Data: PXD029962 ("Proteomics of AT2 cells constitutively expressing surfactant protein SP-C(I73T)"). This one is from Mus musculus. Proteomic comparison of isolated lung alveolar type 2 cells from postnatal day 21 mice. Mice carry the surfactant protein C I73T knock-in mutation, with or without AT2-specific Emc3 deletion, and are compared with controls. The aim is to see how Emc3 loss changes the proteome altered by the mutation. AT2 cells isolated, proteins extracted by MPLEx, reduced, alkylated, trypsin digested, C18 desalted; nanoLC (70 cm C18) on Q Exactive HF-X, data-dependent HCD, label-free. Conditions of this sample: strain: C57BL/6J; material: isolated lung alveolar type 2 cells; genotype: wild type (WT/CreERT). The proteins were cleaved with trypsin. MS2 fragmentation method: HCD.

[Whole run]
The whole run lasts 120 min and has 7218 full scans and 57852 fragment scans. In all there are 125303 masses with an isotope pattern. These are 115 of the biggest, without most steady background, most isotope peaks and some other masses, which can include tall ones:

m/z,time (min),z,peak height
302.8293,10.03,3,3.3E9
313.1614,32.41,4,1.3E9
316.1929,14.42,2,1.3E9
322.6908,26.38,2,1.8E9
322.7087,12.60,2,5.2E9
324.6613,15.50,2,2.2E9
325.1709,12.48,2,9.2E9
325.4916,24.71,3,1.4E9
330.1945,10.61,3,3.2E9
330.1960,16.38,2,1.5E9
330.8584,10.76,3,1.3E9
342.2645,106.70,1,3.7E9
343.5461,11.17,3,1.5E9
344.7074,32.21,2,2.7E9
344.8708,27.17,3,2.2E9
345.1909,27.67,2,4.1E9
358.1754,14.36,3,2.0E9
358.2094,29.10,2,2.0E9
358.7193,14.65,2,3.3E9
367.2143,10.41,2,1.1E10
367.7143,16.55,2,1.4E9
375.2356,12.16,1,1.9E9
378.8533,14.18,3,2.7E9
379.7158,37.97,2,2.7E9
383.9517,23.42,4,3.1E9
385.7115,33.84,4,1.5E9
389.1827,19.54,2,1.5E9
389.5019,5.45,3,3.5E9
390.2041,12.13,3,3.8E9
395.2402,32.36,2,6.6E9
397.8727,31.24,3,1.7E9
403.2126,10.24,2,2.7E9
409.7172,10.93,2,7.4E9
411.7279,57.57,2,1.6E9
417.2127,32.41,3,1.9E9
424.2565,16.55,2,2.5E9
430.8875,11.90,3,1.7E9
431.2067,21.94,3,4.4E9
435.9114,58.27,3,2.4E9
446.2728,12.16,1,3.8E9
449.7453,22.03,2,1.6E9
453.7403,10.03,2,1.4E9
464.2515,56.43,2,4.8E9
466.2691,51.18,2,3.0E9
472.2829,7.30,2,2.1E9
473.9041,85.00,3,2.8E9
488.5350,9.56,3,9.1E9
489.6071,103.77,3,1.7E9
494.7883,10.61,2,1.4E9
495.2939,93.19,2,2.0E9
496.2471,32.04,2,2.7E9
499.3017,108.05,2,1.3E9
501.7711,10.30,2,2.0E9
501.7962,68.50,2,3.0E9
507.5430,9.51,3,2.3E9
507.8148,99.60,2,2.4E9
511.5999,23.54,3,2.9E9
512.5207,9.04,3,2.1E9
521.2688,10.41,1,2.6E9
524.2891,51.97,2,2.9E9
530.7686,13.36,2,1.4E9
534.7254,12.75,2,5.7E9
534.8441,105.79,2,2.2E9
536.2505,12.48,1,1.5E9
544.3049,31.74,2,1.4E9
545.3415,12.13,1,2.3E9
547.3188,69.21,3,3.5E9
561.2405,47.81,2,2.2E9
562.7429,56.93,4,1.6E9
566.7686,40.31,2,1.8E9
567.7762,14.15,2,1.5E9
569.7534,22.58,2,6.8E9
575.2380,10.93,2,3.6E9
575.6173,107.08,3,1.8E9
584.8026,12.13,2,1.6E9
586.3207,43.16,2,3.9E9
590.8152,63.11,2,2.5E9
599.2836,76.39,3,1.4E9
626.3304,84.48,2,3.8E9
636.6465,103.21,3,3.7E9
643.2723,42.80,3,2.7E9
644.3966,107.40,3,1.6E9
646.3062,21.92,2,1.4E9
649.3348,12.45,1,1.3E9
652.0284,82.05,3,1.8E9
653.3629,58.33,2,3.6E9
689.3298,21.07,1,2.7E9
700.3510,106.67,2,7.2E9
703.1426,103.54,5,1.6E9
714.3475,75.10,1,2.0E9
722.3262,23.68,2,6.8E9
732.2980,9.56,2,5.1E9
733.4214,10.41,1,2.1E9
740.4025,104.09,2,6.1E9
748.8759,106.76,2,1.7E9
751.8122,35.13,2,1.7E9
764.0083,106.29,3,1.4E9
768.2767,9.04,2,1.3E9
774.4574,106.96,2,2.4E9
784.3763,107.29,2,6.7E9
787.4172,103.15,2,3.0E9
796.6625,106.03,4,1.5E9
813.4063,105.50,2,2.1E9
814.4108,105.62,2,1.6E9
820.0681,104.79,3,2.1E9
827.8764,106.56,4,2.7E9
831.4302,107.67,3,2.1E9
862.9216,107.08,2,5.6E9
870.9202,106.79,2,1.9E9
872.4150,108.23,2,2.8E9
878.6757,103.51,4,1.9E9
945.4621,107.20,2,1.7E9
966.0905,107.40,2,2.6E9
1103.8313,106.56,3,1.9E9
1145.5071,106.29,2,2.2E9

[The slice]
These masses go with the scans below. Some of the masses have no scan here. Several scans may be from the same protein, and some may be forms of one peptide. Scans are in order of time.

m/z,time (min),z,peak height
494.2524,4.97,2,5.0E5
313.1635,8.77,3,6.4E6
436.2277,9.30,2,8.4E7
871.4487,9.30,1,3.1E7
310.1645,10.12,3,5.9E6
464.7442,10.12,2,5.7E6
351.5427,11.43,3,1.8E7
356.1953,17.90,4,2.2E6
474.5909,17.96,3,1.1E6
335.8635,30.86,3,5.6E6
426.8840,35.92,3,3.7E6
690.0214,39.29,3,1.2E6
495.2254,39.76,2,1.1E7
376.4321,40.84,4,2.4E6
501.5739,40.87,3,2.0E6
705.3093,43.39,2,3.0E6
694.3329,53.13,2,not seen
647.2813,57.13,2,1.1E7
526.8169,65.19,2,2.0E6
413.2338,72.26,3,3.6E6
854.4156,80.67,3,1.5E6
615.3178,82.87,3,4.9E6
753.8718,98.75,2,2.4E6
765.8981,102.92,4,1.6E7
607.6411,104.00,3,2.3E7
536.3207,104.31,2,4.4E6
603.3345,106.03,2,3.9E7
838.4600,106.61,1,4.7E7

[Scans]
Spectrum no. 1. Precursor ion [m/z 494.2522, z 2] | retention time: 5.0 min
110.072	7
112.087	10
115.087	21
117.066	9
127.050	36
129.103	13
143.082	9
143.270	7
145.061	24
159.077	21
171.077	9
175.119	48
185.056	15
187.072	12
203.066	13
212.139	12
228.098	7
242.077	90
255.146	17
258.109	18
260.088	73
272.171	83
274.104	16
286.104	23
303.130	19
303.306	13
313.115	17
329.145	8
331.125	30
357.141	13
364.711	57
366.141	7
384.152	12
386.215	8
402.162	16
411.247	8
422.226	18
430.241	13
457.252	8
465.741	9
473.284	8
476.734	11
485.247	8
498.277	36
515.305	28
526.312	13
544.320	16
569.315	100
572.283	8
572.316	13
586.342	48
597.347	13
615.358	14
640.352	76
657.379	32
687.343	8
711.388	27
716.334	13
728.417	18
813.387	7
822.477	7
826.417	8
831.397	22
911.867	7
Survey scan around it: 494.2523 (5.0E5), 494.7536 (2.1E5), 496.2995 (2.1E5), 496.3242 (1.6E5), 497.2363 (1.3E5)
Call: GSDAAASRPR, 99%
Source protein: Large ribosomal subunit protein eL6 (Rpl6, P47911)
Interpreted peaks: [(569.315, "y5-NH3"), (242.077, "b3-H2O"), (272.171, "y2"), (640.352, "y6-NH3"), (260.088, "b3"), (364.711, "y7(2+)"), (586.342, "y5"), (175.119, "y1"), (127.050, "b2-H2O"), (498.277, "y4-NH3"), (657.379, "y6"), (331.125, "b4"), (515.305, "y4"), (711.388, "y7-NH3"), (145.061, "b2"), (115.087, "int(AA-CO)"), (159.077, "int(AS)"), (303.130, "a4"), (258.109, "int(DAA)"), (422.226, "y8(2+)"), (728.417, "y7"), (313.115, "b4-H2O"), (255.146, "y2-NH3"), (402.162, "b5"), (274.104, "int(SDA)"), (185.056, "int(SD-H2O)"), (203.066, "int(SD)"), (716.334, "b8"), (187.072, "int(DA)"), (384.152, "b5-H2O"), (112.087, "Imm-R-NH3"), (117.066, "a2"), (465.741, "y9(2+)"), (143.082, "int(AA)"), (329.145, "int(DAAA)"), (386.215, "int(AASR)"), (411.247, "y3-NH3"), (485.247, "parent-H2O(2+)"), (826.417, "y8-NH3"), (813.387, "b9")]

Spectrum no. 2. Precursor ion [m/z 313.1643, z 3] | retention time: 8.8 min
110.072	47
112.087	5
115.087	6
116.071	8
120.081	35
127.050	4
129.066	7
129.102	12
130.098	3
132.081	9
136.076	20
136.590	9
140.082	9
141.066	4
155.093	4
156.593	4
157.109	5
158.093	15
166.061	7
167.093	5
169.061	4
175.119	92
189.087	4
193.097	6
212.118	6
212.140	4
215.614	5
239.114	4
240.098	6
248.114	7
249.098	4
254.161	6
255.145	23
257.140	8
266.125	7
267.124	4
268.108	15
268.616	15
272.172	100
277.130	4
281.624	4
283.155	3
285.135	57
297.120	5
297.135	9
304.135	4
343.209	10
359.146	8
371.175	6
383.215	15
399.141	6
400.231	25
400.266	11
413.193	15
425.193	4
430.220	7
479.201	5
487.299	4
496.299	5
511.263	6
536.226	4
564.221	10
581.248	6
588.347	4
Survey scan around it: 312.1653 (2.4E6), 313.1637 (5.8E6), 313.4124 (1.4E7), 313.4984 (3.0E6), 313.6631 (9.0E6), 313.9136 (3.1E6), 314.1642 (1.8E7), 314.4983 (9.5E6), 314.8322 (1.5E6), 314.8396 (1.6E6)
Call: EGYTSPKR, 55%; alternatively EGYTSKPR, 40%
Source protein: Prolyl endopeptidase (Prep, Q9QUR6), if the peptide is right
Interpreted peaks (top candidate): [(175.119, "y1"), (136.076, "Imm-Y"), (158.093, "y1-NH3"), (400.266, "y3"), (112.087, "Imm-R-NH3"), (157.109, "y1-H2O"), (487.299, "y4"), (588.347, "y5"), (169.061, "b2-H2O")]

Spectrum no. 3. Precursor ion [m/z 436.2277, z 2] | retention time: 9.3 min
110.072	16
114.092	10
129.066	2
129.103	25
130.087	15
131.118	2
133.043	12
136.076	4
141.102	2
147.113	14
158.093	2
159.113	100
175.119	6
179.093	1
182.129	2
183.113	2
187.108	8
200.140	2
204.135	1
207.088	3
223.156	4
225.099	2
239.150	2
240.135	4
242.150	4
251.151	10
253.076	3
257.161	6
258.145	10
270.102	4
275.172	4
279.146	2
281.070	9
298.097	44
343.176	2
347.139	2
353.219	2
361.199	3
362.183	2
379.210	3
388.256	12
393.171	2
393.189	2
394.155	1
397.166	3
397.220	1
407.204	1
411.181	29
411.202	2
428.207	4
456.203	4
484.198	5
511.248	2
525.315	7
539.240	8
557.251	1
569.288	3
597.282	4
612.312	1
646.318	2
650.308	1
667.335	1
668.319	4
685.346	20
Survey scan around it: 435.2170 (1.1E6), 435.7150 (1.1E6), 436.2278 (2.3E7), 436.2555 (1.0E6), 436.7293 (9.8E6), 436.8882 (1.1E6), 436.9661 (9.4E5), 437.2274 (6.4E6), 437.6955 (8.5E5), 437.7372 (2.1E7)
Call: SVC[Carbamidomethyl]HLQK, 99%
Source protein: Annexin A2 (Anxa2, P07356)
Interpreted peaks: [(159.113, "a2"), (298.097, "int(C[Carbamidomethyl]H)"), (411.181, "int(C[Carbamidomethyl]HL)"), (129.103, "y1-H2O"), (685.346, "y5"), (110.072, "Imm-H"), (130.087, "y1-NH3"), (147.113, "y1"), (133.043, "Imm-C(cam)"), (388.256, "y3"), (258.145, "y2-NH3"), (251.151, "int(HL)"), (187.108, "b2"), (539.240, "int(C[Carbamidomethyl]HLQ)"), (525.315, "y4"), (257.161, "y2-H2O"), (484.198, "b4"), (275.172, "y2"), (668.319, "y5-NH3"), (242.150, "int(LQ)"), (223.156, "int(HL-CO)"), (597.282, "b5"), (270.102, "int(C[Carbamidomethyl]H-CO)"), (456.203, "a4"), (397.166, "int(VC[Carbamidomethyl]H)"), (569.288, "a5"), (379.210, "int(HLQ)"), (343.176, "y5(2+)"), (347.139, "b3")]

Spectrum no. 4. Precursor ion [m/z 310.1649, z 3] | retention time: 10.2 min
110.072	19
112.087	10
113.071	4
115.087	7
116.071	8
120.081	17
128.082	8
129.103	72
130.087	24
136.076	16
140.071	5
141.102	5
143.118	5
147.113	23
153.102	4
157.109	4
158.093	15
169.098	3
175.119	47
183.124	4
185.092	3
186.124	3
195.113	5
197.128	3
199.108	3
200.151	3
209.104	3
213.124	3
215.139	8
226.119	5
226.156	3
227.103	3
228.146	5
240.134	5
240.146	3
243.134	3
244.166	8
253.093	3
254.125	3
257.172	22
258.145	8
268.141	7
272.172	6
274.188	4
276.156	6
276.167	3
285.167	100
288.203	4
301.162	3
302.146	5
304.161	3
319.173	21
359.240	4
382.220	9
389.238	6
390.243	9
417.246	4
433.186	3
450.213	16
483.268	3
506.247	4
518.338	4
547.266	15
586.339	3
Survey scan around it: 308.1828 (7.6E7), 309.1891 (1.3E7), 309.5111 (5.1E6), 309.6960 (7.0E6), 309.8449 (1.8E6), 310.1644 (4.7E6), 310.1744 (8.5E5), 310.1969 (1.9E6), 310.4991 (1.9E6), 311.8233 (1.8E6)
Call: RAGPPMGSR, 99%
Source protein: Eukaryotic translation initiation factor 4H (Eif4h, Q9WUK2)
Interpreted peaks: [(285.167, "b3"), (175.119, "y1"), (257.172, "a3"), (319.173, "y3"), (450.213, "y4"), (158.093, "y1-NH3"), (547.266, "y5"), (112.087, "Imm-R-NH3"), (382.220, "b4"), (268.141, "b3-NH3"), (226.119, "int(AGP)"), (228.146, "b2"), (302.146, "y3-NH3"), (195.113, "int(PP)"), (157.109, "y1-H2O"), (433.186, "y4-NH3"), (304.161, "parent-H2O(3+)"), (301.162, "y3-H2O"), (200.151, "a2")]

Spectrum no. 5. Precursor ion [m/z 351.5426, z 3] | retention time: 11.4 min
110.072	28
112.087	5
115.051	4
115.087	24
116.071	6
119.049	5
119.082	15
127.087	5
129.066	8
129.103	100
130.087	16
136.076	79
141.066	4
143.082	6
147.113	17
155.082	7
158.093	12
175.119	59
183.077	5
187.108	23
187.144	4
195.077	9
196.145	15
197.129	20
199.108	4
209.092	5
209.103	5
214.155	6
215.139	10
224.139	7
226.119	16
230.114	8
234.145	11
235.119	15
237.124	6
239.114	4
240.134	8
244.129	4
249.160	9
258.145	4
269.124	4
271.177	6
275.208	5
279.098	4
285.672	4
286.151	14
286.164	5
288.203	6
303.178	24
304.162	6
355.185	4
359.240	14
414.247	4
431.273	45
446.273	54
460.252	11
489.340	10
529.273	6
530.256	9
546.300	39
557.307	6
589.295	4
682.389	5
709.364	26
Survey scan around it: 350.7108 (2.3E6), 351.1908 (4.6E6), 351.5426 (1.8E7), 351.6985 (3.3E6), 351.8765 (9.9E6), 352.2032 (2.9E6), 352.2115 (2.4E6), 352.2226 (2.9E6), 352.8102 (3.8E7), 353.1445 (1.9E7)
Call: LKEPHTISK, 90%
Source protein: Lysophospholipase D GDPD1 (Gdpd1, Q9CRY7)
Interpreted peaks: [(129.103, "y1-H2O"), (110.072, "Imm-H"), (303.178, "b5(2+)"), (147.113, "y1"), (130.087, "y1-NH3"), (234.145, "y2"), (682.389, "y6")]

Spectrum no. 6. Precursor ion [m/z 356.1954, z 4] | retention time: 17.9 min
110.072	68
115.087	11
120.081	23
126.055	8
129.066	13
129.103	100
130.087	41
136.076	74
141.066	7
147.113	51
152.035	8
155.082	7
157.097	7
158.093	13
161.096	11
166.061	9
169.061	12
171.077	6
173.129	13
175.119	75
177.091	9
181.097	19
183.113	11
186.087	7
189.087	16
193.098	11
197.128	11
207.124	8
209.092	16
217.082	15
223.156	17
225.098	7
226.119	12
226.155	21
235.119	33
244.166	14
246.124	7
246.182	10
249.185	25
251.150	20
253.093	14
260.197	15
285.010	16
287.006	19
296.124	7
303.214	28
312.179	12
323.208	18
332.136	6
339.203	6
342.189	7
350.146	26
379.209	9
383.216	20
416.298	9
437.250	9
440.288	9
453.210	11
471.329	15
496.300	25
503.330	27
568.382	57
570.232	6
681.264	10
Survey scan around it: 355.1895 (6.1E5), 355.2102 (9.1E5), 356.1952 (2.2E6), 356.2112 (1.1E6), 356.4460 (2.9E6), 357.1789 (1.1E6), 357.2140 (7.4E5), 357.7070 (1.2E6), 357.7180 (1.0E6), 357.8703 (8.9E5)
Call: VGQGYPHDPPKVK, 90%
Source protein: NEDD8-conjugating enzyme Ubc12 (Ube2m, P61082)
Interpreted peaks: [(129.103, "a2"), (136.076, "Imm-Y"), (110.072, "Imm-H"), (568.382, "y5"), (147.113, "y1"), (130.087, "y1-NH3"), (350.146, "int(PHD)"), (323.208, "int(PPK)"), (471.329, "y4"), (246.182, "y2"), (157.097, "b2")]

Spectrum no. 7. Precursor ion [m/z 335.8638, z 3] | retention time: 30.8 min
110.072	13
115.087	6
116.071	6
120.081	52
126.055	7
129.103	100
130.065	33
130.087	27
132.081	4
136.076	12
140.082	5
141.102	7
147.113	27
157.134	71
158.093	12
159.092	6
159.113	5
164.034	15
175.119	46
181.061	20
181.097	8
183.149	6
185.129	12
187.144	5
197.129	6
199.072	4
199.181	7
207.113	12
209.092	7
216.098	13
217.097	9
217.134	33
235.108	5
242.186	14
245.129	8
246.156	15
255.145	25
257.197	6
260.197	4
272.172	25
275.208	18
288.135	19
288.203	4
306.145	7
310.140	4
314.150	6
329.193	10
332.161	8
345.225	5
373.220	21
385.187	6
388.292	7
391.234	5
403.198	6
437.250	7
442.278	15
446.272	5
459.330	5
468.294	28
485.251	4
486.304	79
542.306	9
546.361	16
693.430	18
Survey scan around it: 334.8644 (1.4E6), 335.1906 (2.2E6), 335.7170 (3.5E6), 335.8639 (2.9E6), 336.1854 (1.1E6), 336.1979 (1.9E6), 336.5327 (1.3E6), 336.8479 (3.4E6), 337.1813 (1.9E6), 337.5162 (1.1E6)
Call: SQPFSALKK, 99%
Source protein: Carboxypeptidase M (Cpm, Q80V42)
Interpreted peaks: [(129.103, "y1-H2O"), (120.081, "Imm-F"), (130.087, "y1-NH3"), (147.113, "y1"), (275.208, "y2"), (693.430, "y6"), (546.361, "y5"), (216.098, "b2"), (388.292, "y3"), (257.197, "y2-H2O"), (459.330, "y4"), (199.072, "b2-NH3")]

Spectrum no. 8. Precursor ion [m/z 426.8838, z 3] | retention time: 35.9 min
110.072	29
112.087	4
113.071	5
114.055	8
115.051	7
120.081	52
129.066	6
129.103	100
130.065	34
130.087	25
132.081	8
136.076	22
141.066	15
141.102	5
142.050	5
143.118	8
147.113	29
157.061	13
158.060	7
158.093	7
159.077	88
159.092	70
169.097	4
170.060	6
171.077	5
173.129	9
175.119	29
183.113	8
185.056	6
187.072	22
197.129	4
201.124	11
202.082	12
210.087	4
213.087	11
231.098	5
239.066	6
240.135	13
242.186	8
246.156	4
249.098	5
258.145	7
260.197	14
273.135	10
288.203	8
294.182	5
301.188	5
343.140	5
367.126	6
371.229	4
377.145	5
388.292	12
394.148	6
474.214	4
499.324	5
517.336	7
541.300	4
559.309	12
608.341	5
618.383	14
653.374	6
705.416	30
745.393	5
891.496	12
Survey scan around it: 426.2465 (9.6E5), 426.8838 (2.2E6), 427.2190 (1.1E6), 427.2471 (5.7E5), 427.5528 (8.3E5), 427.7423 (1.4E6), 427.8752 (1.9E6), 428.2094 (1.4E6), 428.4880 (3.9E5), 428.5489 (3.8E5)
Call: DASNWSTEKLK, 99%
Source protein: Activator of 90 kDa heat shock protein ATPase homolog 1 (Ahsa1, Q8BK64)
Interpreted peaks: [(129.103, "y1-H2O"), (159.077, "a2"), (159.092, "Imm-W"), (705.416, "y6"), (147.113, "y1"), (130.087, "y1-NH3"), (187.072, "b2"), (618.383, "y5"), (260.197, "y2"), (388.292, "y3"), (891.496, "y7"), (242.186, "y2-H2O"), (517.336, "y4"), (499.324, "y4-H2O"), (371.229, "int(EKL)")]

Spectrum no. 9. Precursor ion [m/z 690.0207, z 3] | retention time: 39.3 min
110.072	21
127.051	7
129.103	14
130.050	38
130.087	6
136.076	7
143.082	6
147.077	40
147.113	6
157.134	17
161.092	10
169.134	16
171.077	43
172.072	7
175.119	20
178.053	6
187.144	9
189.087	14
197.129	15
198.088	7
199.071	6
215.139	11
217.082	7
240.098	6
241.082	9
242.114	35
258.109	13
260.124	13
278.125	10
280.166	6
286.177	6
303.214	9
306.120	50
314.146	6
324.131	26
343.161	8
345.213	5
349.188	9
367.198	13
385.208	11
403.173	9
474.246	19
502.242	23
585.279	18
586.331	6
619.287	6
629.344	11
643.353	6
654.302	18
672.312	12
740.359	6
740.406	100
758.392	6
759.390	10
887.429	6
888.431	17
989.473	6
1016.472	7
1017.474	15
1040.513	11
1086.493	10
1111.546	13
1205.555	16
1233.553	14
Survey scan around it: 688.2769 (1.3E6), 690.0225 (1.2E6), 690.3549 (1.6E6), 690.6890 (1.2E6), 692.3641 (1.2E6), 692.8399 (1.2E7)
Call: TSAITLGNAQAGQDPGPGEKR, 99%
Source protein: Ras-related protein Rab-25 (Rab25, Q9WTL2)
Interpreted peaks: [(740.406, "y7"), (171.077, "b2-H2O"), (242.114, "b3-H2O"), (175.119, "y1"), (189.087, "b2"), (260.124, "b3"), (1111.546, "y11"), (1040.513, "y10"), (161.092, "a2"), (303.214, "y2"), (286.177, "int(AIT)"), (643.353, "y6"), (586.331, "y5"), (314.146, "int(NAQ)")]

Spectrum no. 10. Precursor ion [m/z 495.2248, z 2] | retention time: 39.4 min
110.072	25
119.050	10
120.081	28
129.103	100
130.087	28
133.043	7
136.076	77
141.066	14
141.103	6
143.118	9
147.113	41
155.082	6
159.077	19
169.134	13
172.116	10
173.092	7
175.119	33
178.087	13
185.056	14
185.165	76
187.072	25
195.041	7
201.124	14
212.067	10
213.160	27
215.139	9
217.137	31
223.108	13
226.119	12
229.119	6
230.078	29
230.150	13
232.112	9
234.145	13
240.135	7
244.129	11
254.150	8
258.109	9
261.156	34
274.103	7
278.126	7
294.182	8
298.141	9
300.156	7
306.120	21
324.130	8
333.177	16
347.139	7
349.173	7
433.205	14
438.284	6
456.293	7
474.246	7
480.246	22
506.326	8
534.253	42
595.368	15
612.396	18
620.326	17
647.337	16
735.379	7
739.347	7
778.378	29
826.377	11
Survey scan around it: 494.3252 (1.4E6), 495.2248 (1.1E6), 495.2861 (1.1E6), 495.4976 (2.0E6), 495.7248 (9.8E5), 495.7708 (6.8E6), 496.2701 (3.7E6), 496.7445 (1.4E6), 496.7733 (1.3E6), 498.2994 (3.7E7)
Call: YSC[Carbamidomethyl]VFGEK, 98%
Source protein: Embigin (Emb, P21995)
Interpreted peaks: [(129.103, "y1-H2O"), (136.076, "Imm-Y"), (147.113, "y1"), (120.081, "Imm-F"), (130.087, "y1-NH3"), (480.246, "y4"), (333.177, "y3"), (223.108, "a2"), (826.377, "y7"), (232.112, "y4-NH3(2+)"), (133.043, "Imm-C(cam)"), (739.347, "y6"), (347.139, "int(SC[Carbamidomethyl]V)")]

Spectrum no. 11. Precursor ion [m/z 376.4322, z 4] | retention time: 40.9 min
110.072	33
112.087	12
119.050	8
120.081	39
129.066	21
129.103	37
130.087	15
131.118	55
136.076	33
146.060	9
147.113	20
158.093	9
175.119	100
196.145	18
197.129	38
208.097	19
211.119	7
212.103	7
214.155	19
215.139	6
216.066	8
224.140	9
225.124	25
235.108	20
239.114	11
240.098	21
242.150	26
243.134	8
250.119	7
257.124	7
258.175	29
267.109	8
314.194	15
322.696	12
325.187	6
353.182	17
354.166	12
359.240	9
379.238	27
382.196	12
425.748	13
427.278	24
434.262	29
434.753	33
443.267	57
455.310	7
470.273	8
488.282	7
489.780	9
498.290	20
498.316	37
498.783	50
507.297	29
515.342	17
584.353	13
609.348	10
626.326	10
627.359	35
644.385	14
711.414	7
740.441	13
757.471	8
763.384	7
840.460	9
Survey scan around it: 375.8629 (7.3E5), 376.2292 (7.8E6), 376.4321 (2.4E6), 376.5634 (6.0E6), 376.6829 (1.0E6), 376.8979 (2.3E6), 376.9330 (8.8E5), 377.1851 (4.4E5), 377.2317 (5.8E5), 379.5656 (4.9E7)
Call: NYTDFVHEHNVK, 90%
Source protein: Isoform 2 of Band 4.1-like protein 5 (Epb41l5, Q8BGS1-2)
Interpreted peaks: [(120.081, "Imm-F"), (129.103, "y1-H2O"), (110.072, "Imm-H"), (136.076, "Imm-Y"), (147.113, "y1"), (130.087, "y1-NH3"), (382.196, "y6(2+)"), (626.326, "y5"), (250.119, "a2"), (763.384, "y6")]

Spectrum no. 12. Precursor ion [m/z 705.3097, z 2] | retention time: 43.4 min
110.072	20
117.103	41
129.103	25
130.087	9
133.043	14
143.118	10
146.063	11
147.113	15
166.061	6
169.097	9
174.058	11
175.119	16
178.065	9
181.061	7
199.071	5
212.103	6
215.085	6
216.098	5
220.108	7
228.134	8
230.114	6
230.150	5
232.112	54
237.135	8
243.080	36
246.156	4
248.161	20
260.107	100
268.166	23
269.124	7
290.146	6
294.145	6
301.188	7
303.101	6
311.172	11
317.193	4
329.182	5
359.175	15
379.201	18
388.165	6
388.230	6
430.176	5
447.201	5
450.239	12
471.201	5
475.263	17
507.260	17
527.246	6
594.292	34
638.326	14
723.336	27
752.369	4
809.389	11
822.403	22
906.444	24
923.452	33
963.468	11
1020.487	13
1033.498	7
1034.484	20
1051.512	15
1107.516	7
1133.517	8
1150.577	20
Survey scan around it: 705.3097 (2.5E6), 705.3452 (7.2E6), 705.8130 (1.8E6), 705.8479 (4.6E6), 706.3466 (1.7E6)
Call: [Acetyl]-MESGGPGNYSAAAR, 99%
Source protein: Aminopeptidase B (Rnpep, Q8VCT3)
Interpreted peaks: [(906.444, "y9"), (475.263, "y5"), (175.119, "y1"), (638.326, "y6"), (1020.487, "y11"), (963.468, "y10"), (146.063, "a1"), (809.389, "y8"), (174.058, "b1"), (1107.516, "y12"), (303.101, "b2"), (388.230, "y4"), (246.156, "y2"), (752.369, "y7"), (317.193, "y3")]
Likely interfering peptide: VC[Carbamidomethyl]VQTVESGAMTK/2 at m/z 705.34, with y1 147.113, y2 248.161, b2 260.107, b3 359.175, y3 379.201, y4 450.239, y5 507.260, y6 594.292, y7 723.336, y8 822.403, y9 923.452, y10 1051.512, y11 1150.577

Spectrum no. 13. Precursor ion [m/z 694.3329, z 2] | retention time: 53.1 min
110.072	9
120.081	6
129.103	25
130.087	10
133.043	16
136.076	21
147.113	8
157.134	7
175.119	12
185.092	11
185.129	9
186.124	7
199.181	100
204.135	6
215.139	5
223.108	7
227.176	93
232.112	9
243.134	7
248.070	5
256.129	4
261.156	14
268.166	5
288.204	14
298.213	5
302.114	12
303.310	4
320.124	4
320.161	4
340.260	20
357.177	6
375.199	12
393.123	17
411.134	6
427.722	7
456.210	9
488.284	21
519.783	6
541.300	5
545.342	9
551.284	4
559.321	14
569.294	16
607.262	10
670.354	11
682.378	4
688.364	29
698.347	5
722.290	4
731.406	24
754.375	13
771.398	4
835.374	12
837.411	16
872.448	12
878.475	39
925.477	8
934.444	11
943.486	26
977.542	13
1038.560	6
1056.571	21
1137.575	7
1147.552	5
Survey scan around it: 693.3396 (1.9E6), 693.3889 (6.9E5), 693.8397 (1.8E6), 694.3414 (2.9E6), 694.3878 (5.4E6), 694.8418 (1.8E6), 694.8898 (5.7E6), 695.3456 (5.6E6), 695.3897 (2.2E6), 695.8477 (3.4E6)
Against scan 10, this peptide measures about 398.22 Da heavier. Moved by the same mass: scan 10's y1 to 545.342 (y4 here), y3 to 731.406 (y6 here), y4 to 878.475 (y7 here), y6 to 1137.575 (y9 here).
Call: YSC[Carbamidomethyl]VFGEKELR, 90%
Source protein: Embigin (Emb, P21995)
Interpreted peaks: [(878.475, "y7"), (731.406, "y6"), (136.076, "Imm-Y"), (393.123, "b3-H2O"), (569.294, "y9(2+)"), (133.043, "Imm-C(cam)"), (288.204, "y2"), (977.542, "y8"), (175.119, "y1"), (545.342, "y4"), (223.108, "a2"), (1137.575, "y9"), (411.134, "b3"), (120.081, "Imm-F")]

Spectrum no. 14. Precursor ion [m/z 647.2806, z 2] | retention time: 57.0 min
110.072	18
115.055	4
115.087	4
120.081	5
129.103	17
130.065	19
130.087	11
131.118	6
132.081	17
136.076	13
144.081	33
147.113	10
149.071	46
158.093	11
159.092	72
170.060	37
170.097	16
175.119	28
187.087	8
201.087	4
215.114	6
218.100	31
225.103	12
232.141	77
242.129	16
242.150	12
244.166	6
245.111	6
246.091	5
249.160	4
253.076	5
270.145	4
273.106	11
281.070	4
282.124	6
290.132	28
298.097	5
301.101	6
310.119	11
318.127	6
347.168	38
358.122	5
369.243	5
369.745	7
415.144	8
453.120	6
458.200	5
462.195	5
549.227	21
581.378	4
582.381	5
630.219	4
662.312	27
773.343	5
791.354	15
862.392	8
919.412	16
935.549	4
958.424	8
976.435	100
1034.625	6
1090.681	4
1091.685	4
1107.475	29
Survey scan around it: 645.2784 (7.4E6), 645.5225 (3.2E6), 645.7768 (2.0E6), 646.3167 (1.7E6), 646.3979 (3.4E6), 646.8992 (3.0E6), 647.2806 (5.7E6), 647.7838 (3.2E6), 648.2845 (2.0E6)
Call: WMGGAELSDDGR, 99%
Source protein: Prolyl endopeptidase (Prep, Q9QUR6)
Interpreted peaks: [(976.435, "y10"), (232.141, "y2"), (159.092, "Imm-W"), (347.168, "y3"), (1107.475, "y11"), (175.119, "y1"), (290.132, "a2"), (662.312, "y6"), (549.227, "y5"), (919.412, "y9"), (791.354, "y7"), (158.093, "y1-NH3"), (958.424, "y10-H2O"), (862.392, "y8"), (318.127, "b2"), (215.114, "y2-NH3"), (773.343, "y7-H2O"), (462.195, "y4"), (246.091, "int(MGG)"), (201.087, "int(AE)")]

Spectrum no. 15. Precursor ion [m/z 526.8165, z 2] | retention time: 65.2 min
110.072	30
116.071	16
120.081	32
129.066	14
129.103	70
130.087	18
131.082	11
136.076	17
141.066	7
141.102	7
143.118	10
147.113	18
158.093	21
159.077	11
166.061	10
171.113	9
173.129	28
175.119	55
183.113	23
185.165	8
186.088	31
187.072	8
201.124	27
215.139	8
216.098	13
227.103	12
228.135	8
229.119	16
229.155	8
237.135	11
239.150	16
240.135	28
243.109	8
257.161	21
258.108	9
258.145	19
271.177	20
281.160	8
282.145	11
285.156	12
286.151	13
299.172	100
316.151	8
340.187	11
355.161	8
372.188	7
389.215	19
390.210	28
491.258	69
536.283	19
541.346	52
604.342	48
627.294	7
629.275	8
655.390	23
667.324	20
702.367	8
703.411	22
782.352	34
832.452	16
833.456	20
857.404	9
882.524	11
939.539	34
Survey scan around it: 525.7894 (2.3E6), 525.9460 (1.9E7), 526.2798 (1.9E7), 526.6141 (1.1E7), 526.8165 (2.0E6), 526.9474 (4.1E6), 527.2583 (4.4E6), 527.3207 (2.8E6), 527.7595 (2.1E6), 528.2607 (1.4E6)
Call: LGGGLNPGLVR, 99%
Source protein: WD repeat-containing protein 81 (Wdr81, Q5ND34)
Interpreted peaks: [(175.119, "y1"), (541.346, "y5"), (939.539, "y10"), (655.390, "y6"), (158.093, "y1-NH3"), (257.161, "y2-NH3"), (271.177, "y5(2+)"), (285.156, "b4"), (882.524, "y9"), (143.118, "a2"), (171.113, "b2"), (228.135, "b3")]
Likely interfering peptide: QKAGEMVEVLTSQR/3 at m/z 525.95, with y3 390.210, y4 491.258, y5 604.342, y6 703.411, y7 832.452

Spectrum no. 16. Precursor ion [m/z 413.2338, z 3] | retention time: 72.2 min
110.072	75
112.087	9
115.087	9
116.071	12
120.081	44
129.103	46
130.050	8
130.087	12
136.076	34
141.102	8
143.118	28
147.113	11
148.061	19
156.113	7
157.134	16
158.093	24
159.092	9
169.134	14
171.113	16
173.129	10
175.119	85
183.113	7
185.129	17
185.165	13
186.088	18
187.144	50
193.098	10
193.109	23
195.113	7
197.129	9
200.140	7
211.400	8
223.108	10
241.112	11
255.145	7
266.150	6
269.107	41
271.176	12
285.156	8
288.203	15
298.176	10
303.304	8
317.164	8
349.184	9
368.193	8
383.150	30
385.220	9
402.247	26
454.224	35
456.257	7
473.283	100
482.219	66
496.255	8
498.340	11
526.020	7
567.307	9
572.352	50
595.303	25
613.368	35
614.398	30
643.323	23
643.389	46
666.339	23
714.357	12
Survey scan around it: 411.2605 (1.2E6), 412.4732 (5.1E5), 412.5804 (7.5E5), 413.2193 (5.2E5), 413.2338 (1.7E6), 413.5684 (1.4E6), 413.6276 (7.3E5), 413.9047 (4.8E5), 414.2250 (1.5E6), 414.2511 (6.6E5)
Call: HMGGVLAVANIR, 99%
Source protein: Prolyl endopeptidase (Prep, Q9QUR6)
Interpreted peaks: [(473.283, "y4"), (175.119, "y1"), (110.072, "Imm-H"), (482.219, "b5"), (572.352, "y5"), (643.389, "y6"), (269.107, "b2"), (454.224, "a5"), (383.150, "b4"), (143.118, "int(AV-CO)"), (402.247, "y3"), (595.303, "b6"), (158.093, "y1-NH3"), (666.339, "b7"), (186.088, "int(AN)"), (185.129, "int(LA)"), (171.113, "int(AV)"), (157.134, "int(LA-CO)"), (288.203, "y2"), (271.176, "y2-NH3"), (241.112, "a2"), (385.220, "y3-NH3"), (112.087, "Imm-R-NH3"), (567.307, "a6"), (285.156, "int(VAN)"), (456.257, "y4-NH3")]

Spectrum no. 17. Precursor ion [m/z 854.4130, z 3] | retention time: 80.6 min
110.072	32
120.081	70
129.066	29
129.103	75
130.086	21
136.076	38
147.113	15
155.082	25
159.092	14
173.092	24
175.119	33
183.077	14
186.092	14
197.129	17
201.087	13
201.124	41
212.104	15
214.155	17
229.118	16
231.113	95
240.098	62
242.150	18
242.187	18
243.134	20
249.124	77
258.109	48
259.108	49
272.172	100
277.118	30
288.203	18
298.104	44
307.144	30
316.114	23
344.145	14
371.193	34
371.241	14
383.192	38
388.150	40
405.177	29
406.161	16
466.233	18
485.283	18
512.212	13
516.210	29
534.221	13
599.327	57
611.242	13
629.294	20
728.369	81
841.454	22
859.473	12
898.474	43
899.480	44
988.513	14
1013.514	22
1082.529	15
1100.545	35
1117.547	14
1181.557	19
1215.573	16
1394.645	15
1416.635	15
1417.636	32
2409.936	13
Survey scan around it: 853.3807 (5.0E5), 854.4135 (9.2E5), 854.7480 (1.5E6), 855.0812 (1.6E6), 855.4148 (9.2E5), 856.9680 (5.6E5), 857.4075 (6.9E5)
Call: EFEQIEQLKSDDSNGIENNVPR, 99%
Source protein: Embigin (Emb, P21995)
Interpreted peaks: [(272.172, "y2"), (728.369, "y6"), (249.124, "a2"), (120.081, "Imm-F"), (599.327, "y5"), (259.108, "b2-H2O"), (899.480, "y8+i"), (898.474, "y8"), (388.150, "b3-H2O"), (371.193, "int(EQI)"), (175.119, "y1"), (277.118, "b2"), (516.210, "b4-H2O"), (405.177, "int(FEQ)"), (841.454, "y7"), (629.294, "b5-H2O"), (485.283, "y4"), (406.161, "b3"), (1416.635, "y13"), (1082.529, "y10-NH3"), (371.241, "y3"), (534.221, "b4")]

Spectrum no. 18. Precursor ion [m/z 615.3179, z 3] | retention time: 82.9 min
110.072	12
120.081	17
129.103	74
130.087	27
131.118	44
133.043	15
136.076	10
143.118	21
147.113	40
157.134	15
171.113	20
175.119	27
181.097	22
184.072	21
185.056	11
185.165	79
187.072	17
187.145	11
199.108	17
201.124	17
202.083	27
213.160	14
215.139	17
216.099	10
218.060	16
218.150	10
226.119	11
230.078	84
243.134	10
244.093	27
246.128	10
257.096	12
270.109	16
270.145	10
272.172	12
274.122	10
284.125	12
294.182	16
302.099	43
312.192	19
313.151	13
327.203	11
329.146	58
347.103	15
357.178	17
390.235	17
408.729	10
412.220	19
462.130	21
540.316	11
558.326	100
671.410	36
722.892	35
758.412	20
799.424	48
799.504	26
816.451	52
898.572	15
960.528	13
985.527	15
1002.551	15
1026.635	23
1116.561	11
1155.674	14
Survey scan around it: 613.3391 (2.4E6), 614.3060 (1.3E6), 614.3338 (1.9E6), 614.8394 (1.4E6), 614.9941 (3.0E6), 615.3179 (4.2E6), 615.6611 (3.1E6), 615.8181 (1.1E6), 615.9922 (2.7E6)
Call: NDVAPTLMSVPQYRPR, 90%
Source protein: Cadherin-1 (Cdh1, P09803)
Interpreted peaks: [(230.078, "b2"), (329.146, "b3"), (816.451, "y6"), (799.424, "y6-NH3"), (722.892, "y12(2+)"), (202.083, "a2"), (175.119, "y1"), (758.412, "y13(2+)"), (312.192, "int(PTL)"), (412.220, "int(SVPQ)"), (294.182, "int(PTL-H2O)"), (985.527, "y8-NH3"), (1002.551, "y8"), (272.172, "y2"), (1116.561, "y9-NH3"), (136.076, "Imm-Y"), (270.145, "int(APT)"), (408.729, "y6(2+)")]

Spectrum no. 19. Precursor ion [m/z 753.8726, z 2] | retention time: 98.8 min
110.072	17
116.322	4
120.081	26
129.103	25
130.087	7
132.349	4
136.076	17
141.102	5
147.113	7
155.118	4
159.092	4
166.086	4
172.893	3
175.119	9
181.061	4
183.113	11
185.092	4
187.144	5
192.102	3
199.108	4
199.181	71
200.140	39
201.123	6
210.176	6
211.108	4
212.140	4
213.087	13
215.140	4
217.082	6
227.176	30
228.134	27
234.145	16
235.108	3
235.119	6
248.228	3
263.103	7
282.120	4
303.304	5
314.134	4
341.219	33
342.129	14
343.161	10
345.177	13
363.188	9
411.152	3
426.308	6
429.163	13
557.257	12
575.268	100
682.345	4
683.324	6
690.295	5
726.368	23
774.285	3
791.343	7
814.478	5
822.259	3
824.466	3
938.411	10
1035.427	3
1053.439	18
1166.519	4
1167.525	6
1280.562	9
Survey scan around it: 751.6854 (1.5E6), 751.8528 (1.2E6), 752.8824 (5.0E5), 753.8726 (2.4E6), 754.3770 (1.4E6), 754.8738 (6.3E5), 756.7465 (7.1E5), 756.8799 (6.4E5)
Call: LINIDFTDPDESK, 99%
Source protein: Prolyl endopeptidase (Prep, Q9QUR6)
Interpreted peaks: [(575.268, "y5"), (199.181, "a2"), (200.140, "int(IN-CO)"), (341.219, "b3"), (227.176, "b2"), (228.134, "int(IN)"), (120.081, "Imm-F"), (129.103, "y1-H2O"), (1053.439, "y9"), (234.145, "y2"), (342.129, "int(PDE)"), (345.177, "y3-H2O"), (213.087, "int(DP)"), (429.163, "int(TDPD)"), (557.257, "y5-H2O"), (343.161, "int(NID)"), (938.411, "y8"), (363.188, "y3"), (1280.562, "y11"), (791.343, "y7"), (130.087, "y1-NH3"), (263.103, "int(DF)"), (147.113, "y1"), (217.082, "int(TD)"), (1167.525, "y10+i"), (690.295, "y6"), (1166.519, "y10"), (314.134, "int(TDP)"), (185.092, "int(DP-CO)"), (1035.427, "y9-H2O"), (235.108, "int(DF-CO)")]

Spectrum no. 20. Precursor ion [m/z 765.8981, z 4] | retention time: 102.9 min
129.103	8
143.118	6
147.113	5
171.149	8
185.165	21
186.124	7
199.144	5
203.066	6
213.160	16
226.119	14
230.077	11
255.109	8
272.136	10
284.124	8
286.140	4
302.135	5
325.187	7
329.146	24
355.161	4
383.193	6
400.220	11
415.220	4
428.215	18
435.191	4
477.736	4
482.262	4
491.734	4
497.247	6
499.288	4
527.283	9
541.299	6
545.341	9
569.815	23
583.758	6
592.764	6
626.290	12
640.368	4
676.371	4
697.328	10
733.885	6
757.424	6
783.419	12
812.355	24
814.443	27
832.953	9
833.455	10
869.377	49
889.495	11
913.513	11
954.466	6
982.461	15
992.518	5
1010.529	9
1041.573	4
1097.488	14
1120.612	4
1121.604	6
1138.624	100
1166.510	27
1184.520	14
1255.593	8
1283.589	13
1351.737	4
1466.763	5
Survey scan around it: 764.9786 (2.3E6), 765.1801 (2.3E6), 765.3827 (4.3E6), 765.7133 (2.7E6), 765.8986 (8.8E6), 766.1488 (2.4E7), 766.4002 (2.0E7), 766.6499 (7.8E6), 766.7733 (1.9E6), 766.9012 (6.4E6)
Call: DRPQEADGIDSVIVVDNVPQVGPDRLEK, 99%
Source protein: Eukaryotic translation initiation factor 3 subunit B (Eif3b, Q8JZQ9)
Interpreted peaks: [(1138.624, "y10"), (869.377, "b8"), (1166.510, "b11-H2O"), (814.443, "y7"), (329.146, "int(QEA)"), (812.355, "b7"), (569.815, "y10(2+)"), (185.165, "int(VI-CO)"), (428.215, "int(VVDN)"), (213.160, "int(VI)"), (982.461, "b9"), (1097.488, "b10"), (226.119, "int(PQ)"), (1184.520, "b11"), (1283.589, "b12"), (783.419, "y14(2+)"), (626.290, "b5"), (230.077, "int(DN)"), (889.495, "y16(2+)"), (913.513, "y8"), (272.136, "b2"), (833.455, "y15(2+)+i"), (697.328, "b6"), (545.341, "y4"), (832.953, "y15(2+)"), (284.124, "int(DSV-H2O)"), (1255.593, "a12"), (255.109, "b2-NH3"), (129.103, "y1-H2O"), (171.149, "int(VV-CO)"), (325.187, "int(VPQ)"), (592.764, "b11(2+)"), (203.066, "int(DS)"), (954.466, "a9"), (583.758, "b11-H2O(2+)"), (1121.604, "y10-NH3"), (733.885, "y13(2+)"), (497.247, "b4"), (757.424, "y6"), (199.144, "int(VV)"), (302.135, "int(DSV)"), (1466.763, "y13"), (147.113, "y1"), (1120.612, "y10-H2O"), (676.371, "y12(2+)"), (286.140, "int(DGI)"), (415.220, "int(IDSV)"), (355.161, "int(PQE)"), (491.734, "b9(2+)"), (1041.573, "y9"), (1351.737, "y12"), (435.191, "b8(2+)")]

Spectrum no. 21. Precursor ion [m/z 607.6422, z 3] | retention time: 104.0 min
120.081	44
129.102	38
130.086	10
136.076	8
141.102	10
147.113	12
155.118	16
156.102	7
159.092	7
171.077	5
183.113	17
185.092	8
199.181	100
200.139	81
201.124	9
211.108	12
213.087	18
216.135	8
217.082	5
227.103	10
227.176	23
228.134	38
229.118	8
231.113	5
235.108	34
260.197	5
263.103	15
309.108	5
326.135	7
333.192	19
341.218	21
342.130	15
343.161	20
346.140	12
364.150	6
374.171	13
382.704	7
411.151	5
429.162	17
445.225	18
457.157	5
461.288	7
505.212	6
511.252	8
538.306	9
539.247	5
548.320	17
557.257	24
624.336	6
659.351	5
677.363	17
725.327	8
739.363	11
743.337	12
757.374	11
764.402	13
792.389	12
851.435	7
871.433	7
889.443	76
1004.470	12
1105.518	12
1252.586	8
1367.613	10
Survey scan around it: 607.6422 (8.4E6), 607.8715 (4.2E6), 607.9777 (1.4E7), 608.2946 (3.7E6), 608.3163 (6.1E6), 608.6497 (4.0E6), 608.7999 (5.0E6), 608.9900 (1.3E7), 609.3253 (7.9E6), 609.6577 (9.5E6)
Compared with scan 19, this peptide measures about 314.17 Da heavier. Recurring here: scan 19's b2, b3 and y1. Shifted by that mass: that scan's y2 to 548.320 (y4 here), y3 to 677.363 (y5 here), y5 to 889.443 (y7 here), y6 to 1004.470 (y8 here), y7 to 1105.518 (y9 here).
Call: LINIDFTDPDESKWK, 99%
Source protein: Prolyl endopeptidase (Prep, Q9QUR6)
Interpreted peaks: [(199.181, "a2"), (200.139, "int(IN-CO)"), (889.443, "y7"), (120.081, "Imm-F"), (228.134, "int(IN)"), (129.102, "y1-H2O"), (235.108, "int(DF-CO)"), (557.257, "int(PDESK)"), (227.176, "b2"), (341.218, "b3"), (343.161, "int(NID)"), (333.192, "y2"), (445.225, "y7(2+)"), (213.087, "int(DP)"), (677.363, "y5"), (429.162, "int(TDPD)"), (548.320, "y4"), (342.130, "int(PDE)"), (263.103, "int(DF)"), (1105.518, "y9"), (1004.470, "y8"), (792.389, "y6"), (743.337, "int(PDESKW)"), (346.140, "int(DFT-H2O)"), (147.113, "y1"), (130.086, "y1-NH3"), (1367.613, "y11"), (201.124, "int(ID-CO)"), (229.118, "int(ID)"), (216.135, "int(SK)"), (185.092, "int(DP-CO)"), (1252.586, "y10"), (159.092, "Imm-W"), (461.288, "y3"), (871.433, "y7-H2O"), (364.150, "int(DFT)"), (457.157, "int(DPDE)"), (217.082, "int(TD)"), (659.351, "y5-H2O")]

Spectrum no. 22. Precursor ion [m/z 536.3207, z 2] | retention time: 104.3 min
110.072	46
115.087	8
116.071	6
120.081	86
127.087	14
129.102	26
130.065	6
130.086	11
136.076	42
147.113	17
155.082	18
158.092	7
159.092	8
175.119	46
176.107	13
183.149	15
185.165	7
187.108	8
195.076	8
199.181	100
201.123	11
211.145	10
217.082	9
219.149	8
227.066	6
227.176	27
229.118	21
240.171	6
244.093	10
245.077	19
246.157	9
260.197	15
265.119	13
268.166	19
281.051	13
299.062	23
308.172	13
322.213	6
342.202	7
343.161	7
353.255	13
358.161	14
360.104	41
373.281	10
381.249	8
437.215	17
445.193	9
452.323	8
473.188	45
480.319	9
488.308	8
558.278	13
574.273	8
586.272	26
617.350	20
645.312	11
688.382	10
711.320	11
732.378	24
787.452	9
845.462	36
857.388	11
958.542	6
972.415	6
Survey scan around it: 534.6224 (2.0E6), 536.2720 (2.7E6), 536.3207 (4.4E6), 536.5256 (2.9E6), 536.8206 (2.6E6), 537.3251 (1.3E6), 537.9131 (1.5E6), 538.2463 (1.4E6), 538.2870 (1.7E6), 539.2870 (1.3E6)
Call: LLLDEDLIK, 99%
Source protein: Outer dynein arm-docking complex subunit 4 (Odad4, Q9D4B2)
Interpreted peaks: [(199.181, "a2"), (473.188, "int(LDED)"), (360.104, "int(DED)"), (845.462, "y7"), (227.176, "b2"), (129.102, "y1-H2O"), (732.378, "y6"), (617.350, "y5"), (147.113, "y1"), (260.197, "y2"), (358.161, "int(LDE)"), (130.086, "y1-NH3"), (373.281, "y3"), (488.308, "y4"), (342.202, "int(LLD)"), (958.542, "y8")]

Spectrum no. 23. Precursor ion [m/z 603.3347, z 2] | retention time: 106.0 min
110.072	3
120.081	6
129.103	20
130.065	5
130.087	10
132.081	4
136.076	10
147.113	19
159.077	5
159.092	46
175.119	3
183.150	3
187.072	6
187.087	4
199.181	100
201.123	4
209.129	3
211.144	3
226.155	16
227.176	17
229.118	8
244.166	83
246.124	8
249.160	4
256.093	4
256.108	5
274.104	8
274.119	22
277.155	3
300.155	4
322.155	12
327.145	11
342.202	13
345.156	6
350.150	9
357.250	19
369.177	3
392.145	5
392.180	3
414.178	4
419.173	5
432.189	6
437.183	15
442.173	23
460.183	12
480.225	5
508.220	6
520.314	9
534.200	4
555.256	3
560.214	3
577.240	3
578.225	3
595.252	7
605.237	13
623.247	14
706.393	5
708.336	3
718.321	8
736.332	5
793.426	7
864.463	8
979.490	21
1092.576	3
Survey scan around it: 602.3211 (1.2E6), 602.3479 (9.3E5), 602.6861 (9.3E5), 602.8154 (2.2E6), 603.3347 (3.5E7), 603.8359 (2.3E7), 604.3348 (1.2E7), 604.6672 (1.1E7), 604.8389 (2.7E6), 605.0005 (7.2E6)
Call: LLDASWYLPK, 99%
Source protein: 3-mercaptopyruvate sulfurtransferase (Mpst, Q99J99)
Interpreted peaks: [(199.181, "a2"), (244.166, "y2"), (159.092, "Imm-W"), (274.119, "int(SW)"), (979.490, "y8"), (129.103, "y1-H2O"), (357.250, "y3"), (147.113, "y1"), (227.176, "b2"), (226.155, "y2-H2O"), (437.183, "int(SWY)"), (342.202, "b3"), (322.155, "int(WY-CO)"), (460.183, "int(DASW)"), (327.145, "int(ASW-H2O)"), (130.087, "y1-NH3"), (136.076, "Imm-Y"), (350.150, "int(WY)"), (520.314, "y4"), (864.463, "y7"), (246.124, "int(SW-CO)"), (229.118, "int(LD)"), (274.104, "int(DAS)"), (793.426, "y6"), (345.156, "int(ASW)"), (187.072, "int(DA)"), (508.220, "int(ASWY)"), (159.077, "int(AS)"), (256.108, "int(SW-H2O)"), (419.173, "int(SWY-H2O)"), (706.393, "y5"), (201.123, "int(LD-CO)"), (256.093, "int(DAS-H2O)"), (249.160, "int(YL-CO)"), (300.155, "int(LDA)"), (1092.576, "y9"), (277.155, "int(YL)"), (211.144, "int(LP)"), (183.150, "int(LP-CO)")]

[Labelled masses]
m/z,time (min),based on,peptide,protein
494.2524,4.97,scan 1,GSDAAASRPR,Rpl6
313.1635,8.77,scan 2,EGYTSPKR (uncertain),"Prep, if the peptide is right"
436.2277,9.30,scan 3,SVC[Carbamidomethyl]HLQK,Anxa2
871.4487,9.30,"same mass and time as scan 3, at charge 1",SVC[Carbamidomethyl]HLQK,Anxa2
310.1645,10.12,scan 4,RAGPPMGSR,Eif4h
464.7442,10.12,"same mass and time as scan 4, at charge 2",RAGPPMGSR,Eif4h
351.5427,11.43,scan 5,LKEPHTISK,Gdpd1
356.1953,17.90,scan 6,VGQGYPHDPPKVK,Ube2m
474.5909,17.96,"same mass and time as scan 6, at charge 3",VGQGYPHDPPKVK,Ube2m
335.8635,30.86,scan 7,SQPFSALKK,Cpm
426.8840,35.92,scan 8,DASNWSTEKLK,Ahsa1
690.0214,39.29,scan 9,TSAITLGNAQAGQDPGPGEKR,Rab25
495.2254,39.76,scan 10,YSC[Carbamidomethyl]VFGEK,Emb
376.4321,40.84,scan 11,NYTDFVHEHNVK,Epb41l5
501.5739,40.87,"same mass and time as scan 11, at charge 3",NYTDFVHEHNVK,Epb41l5
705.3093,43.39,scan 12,[Acetyl]-MESGGPGNYSAAAR,Rnpep
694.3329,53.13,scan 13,YSC[Carbamidomethyl]VFGEKELR,Emb
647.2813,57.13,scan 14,WMGGAELSDDGR,Prep
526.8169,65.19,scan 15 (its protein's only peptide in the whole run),LGGGLNPGLVR,Wdr81 (rests on one peptide)
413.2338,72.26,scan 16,HMGGVLAVANIR,Prep
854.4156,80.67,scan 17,EFEQIEQLKSDDSNGIENNVPR,Emb
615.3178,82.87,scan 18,NDVAPTLMSVPQYRPR,Cdh1
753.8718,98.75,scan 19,LINIDFTDPDESK,Prep
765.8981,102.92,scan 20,DRPQEADGIDSVIVVDNVPQVGPDRLEK,Eif3b
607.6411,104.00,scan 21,LINIDFTDPDESKWK,Prep
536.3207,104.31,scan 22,LLLDEDLIK,Odad4
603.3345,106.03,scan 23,LLDASWYLPK,Mpst
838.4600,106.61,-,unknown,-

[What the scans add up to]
- Scans 10, 13 and 17: 3 peptides of Embigin (Emb, P21995). These scans cover residues 143-153 and 300-321 of its 330 residues.
- Scans 14, 16, 19 and 21: 4 peptides of Prolyl endopeptidase (Prep, Q9QUR6). These scans cover residues 234-245, 313-327 and 494-505 of its 710 residues. Scan 2 may belong here too.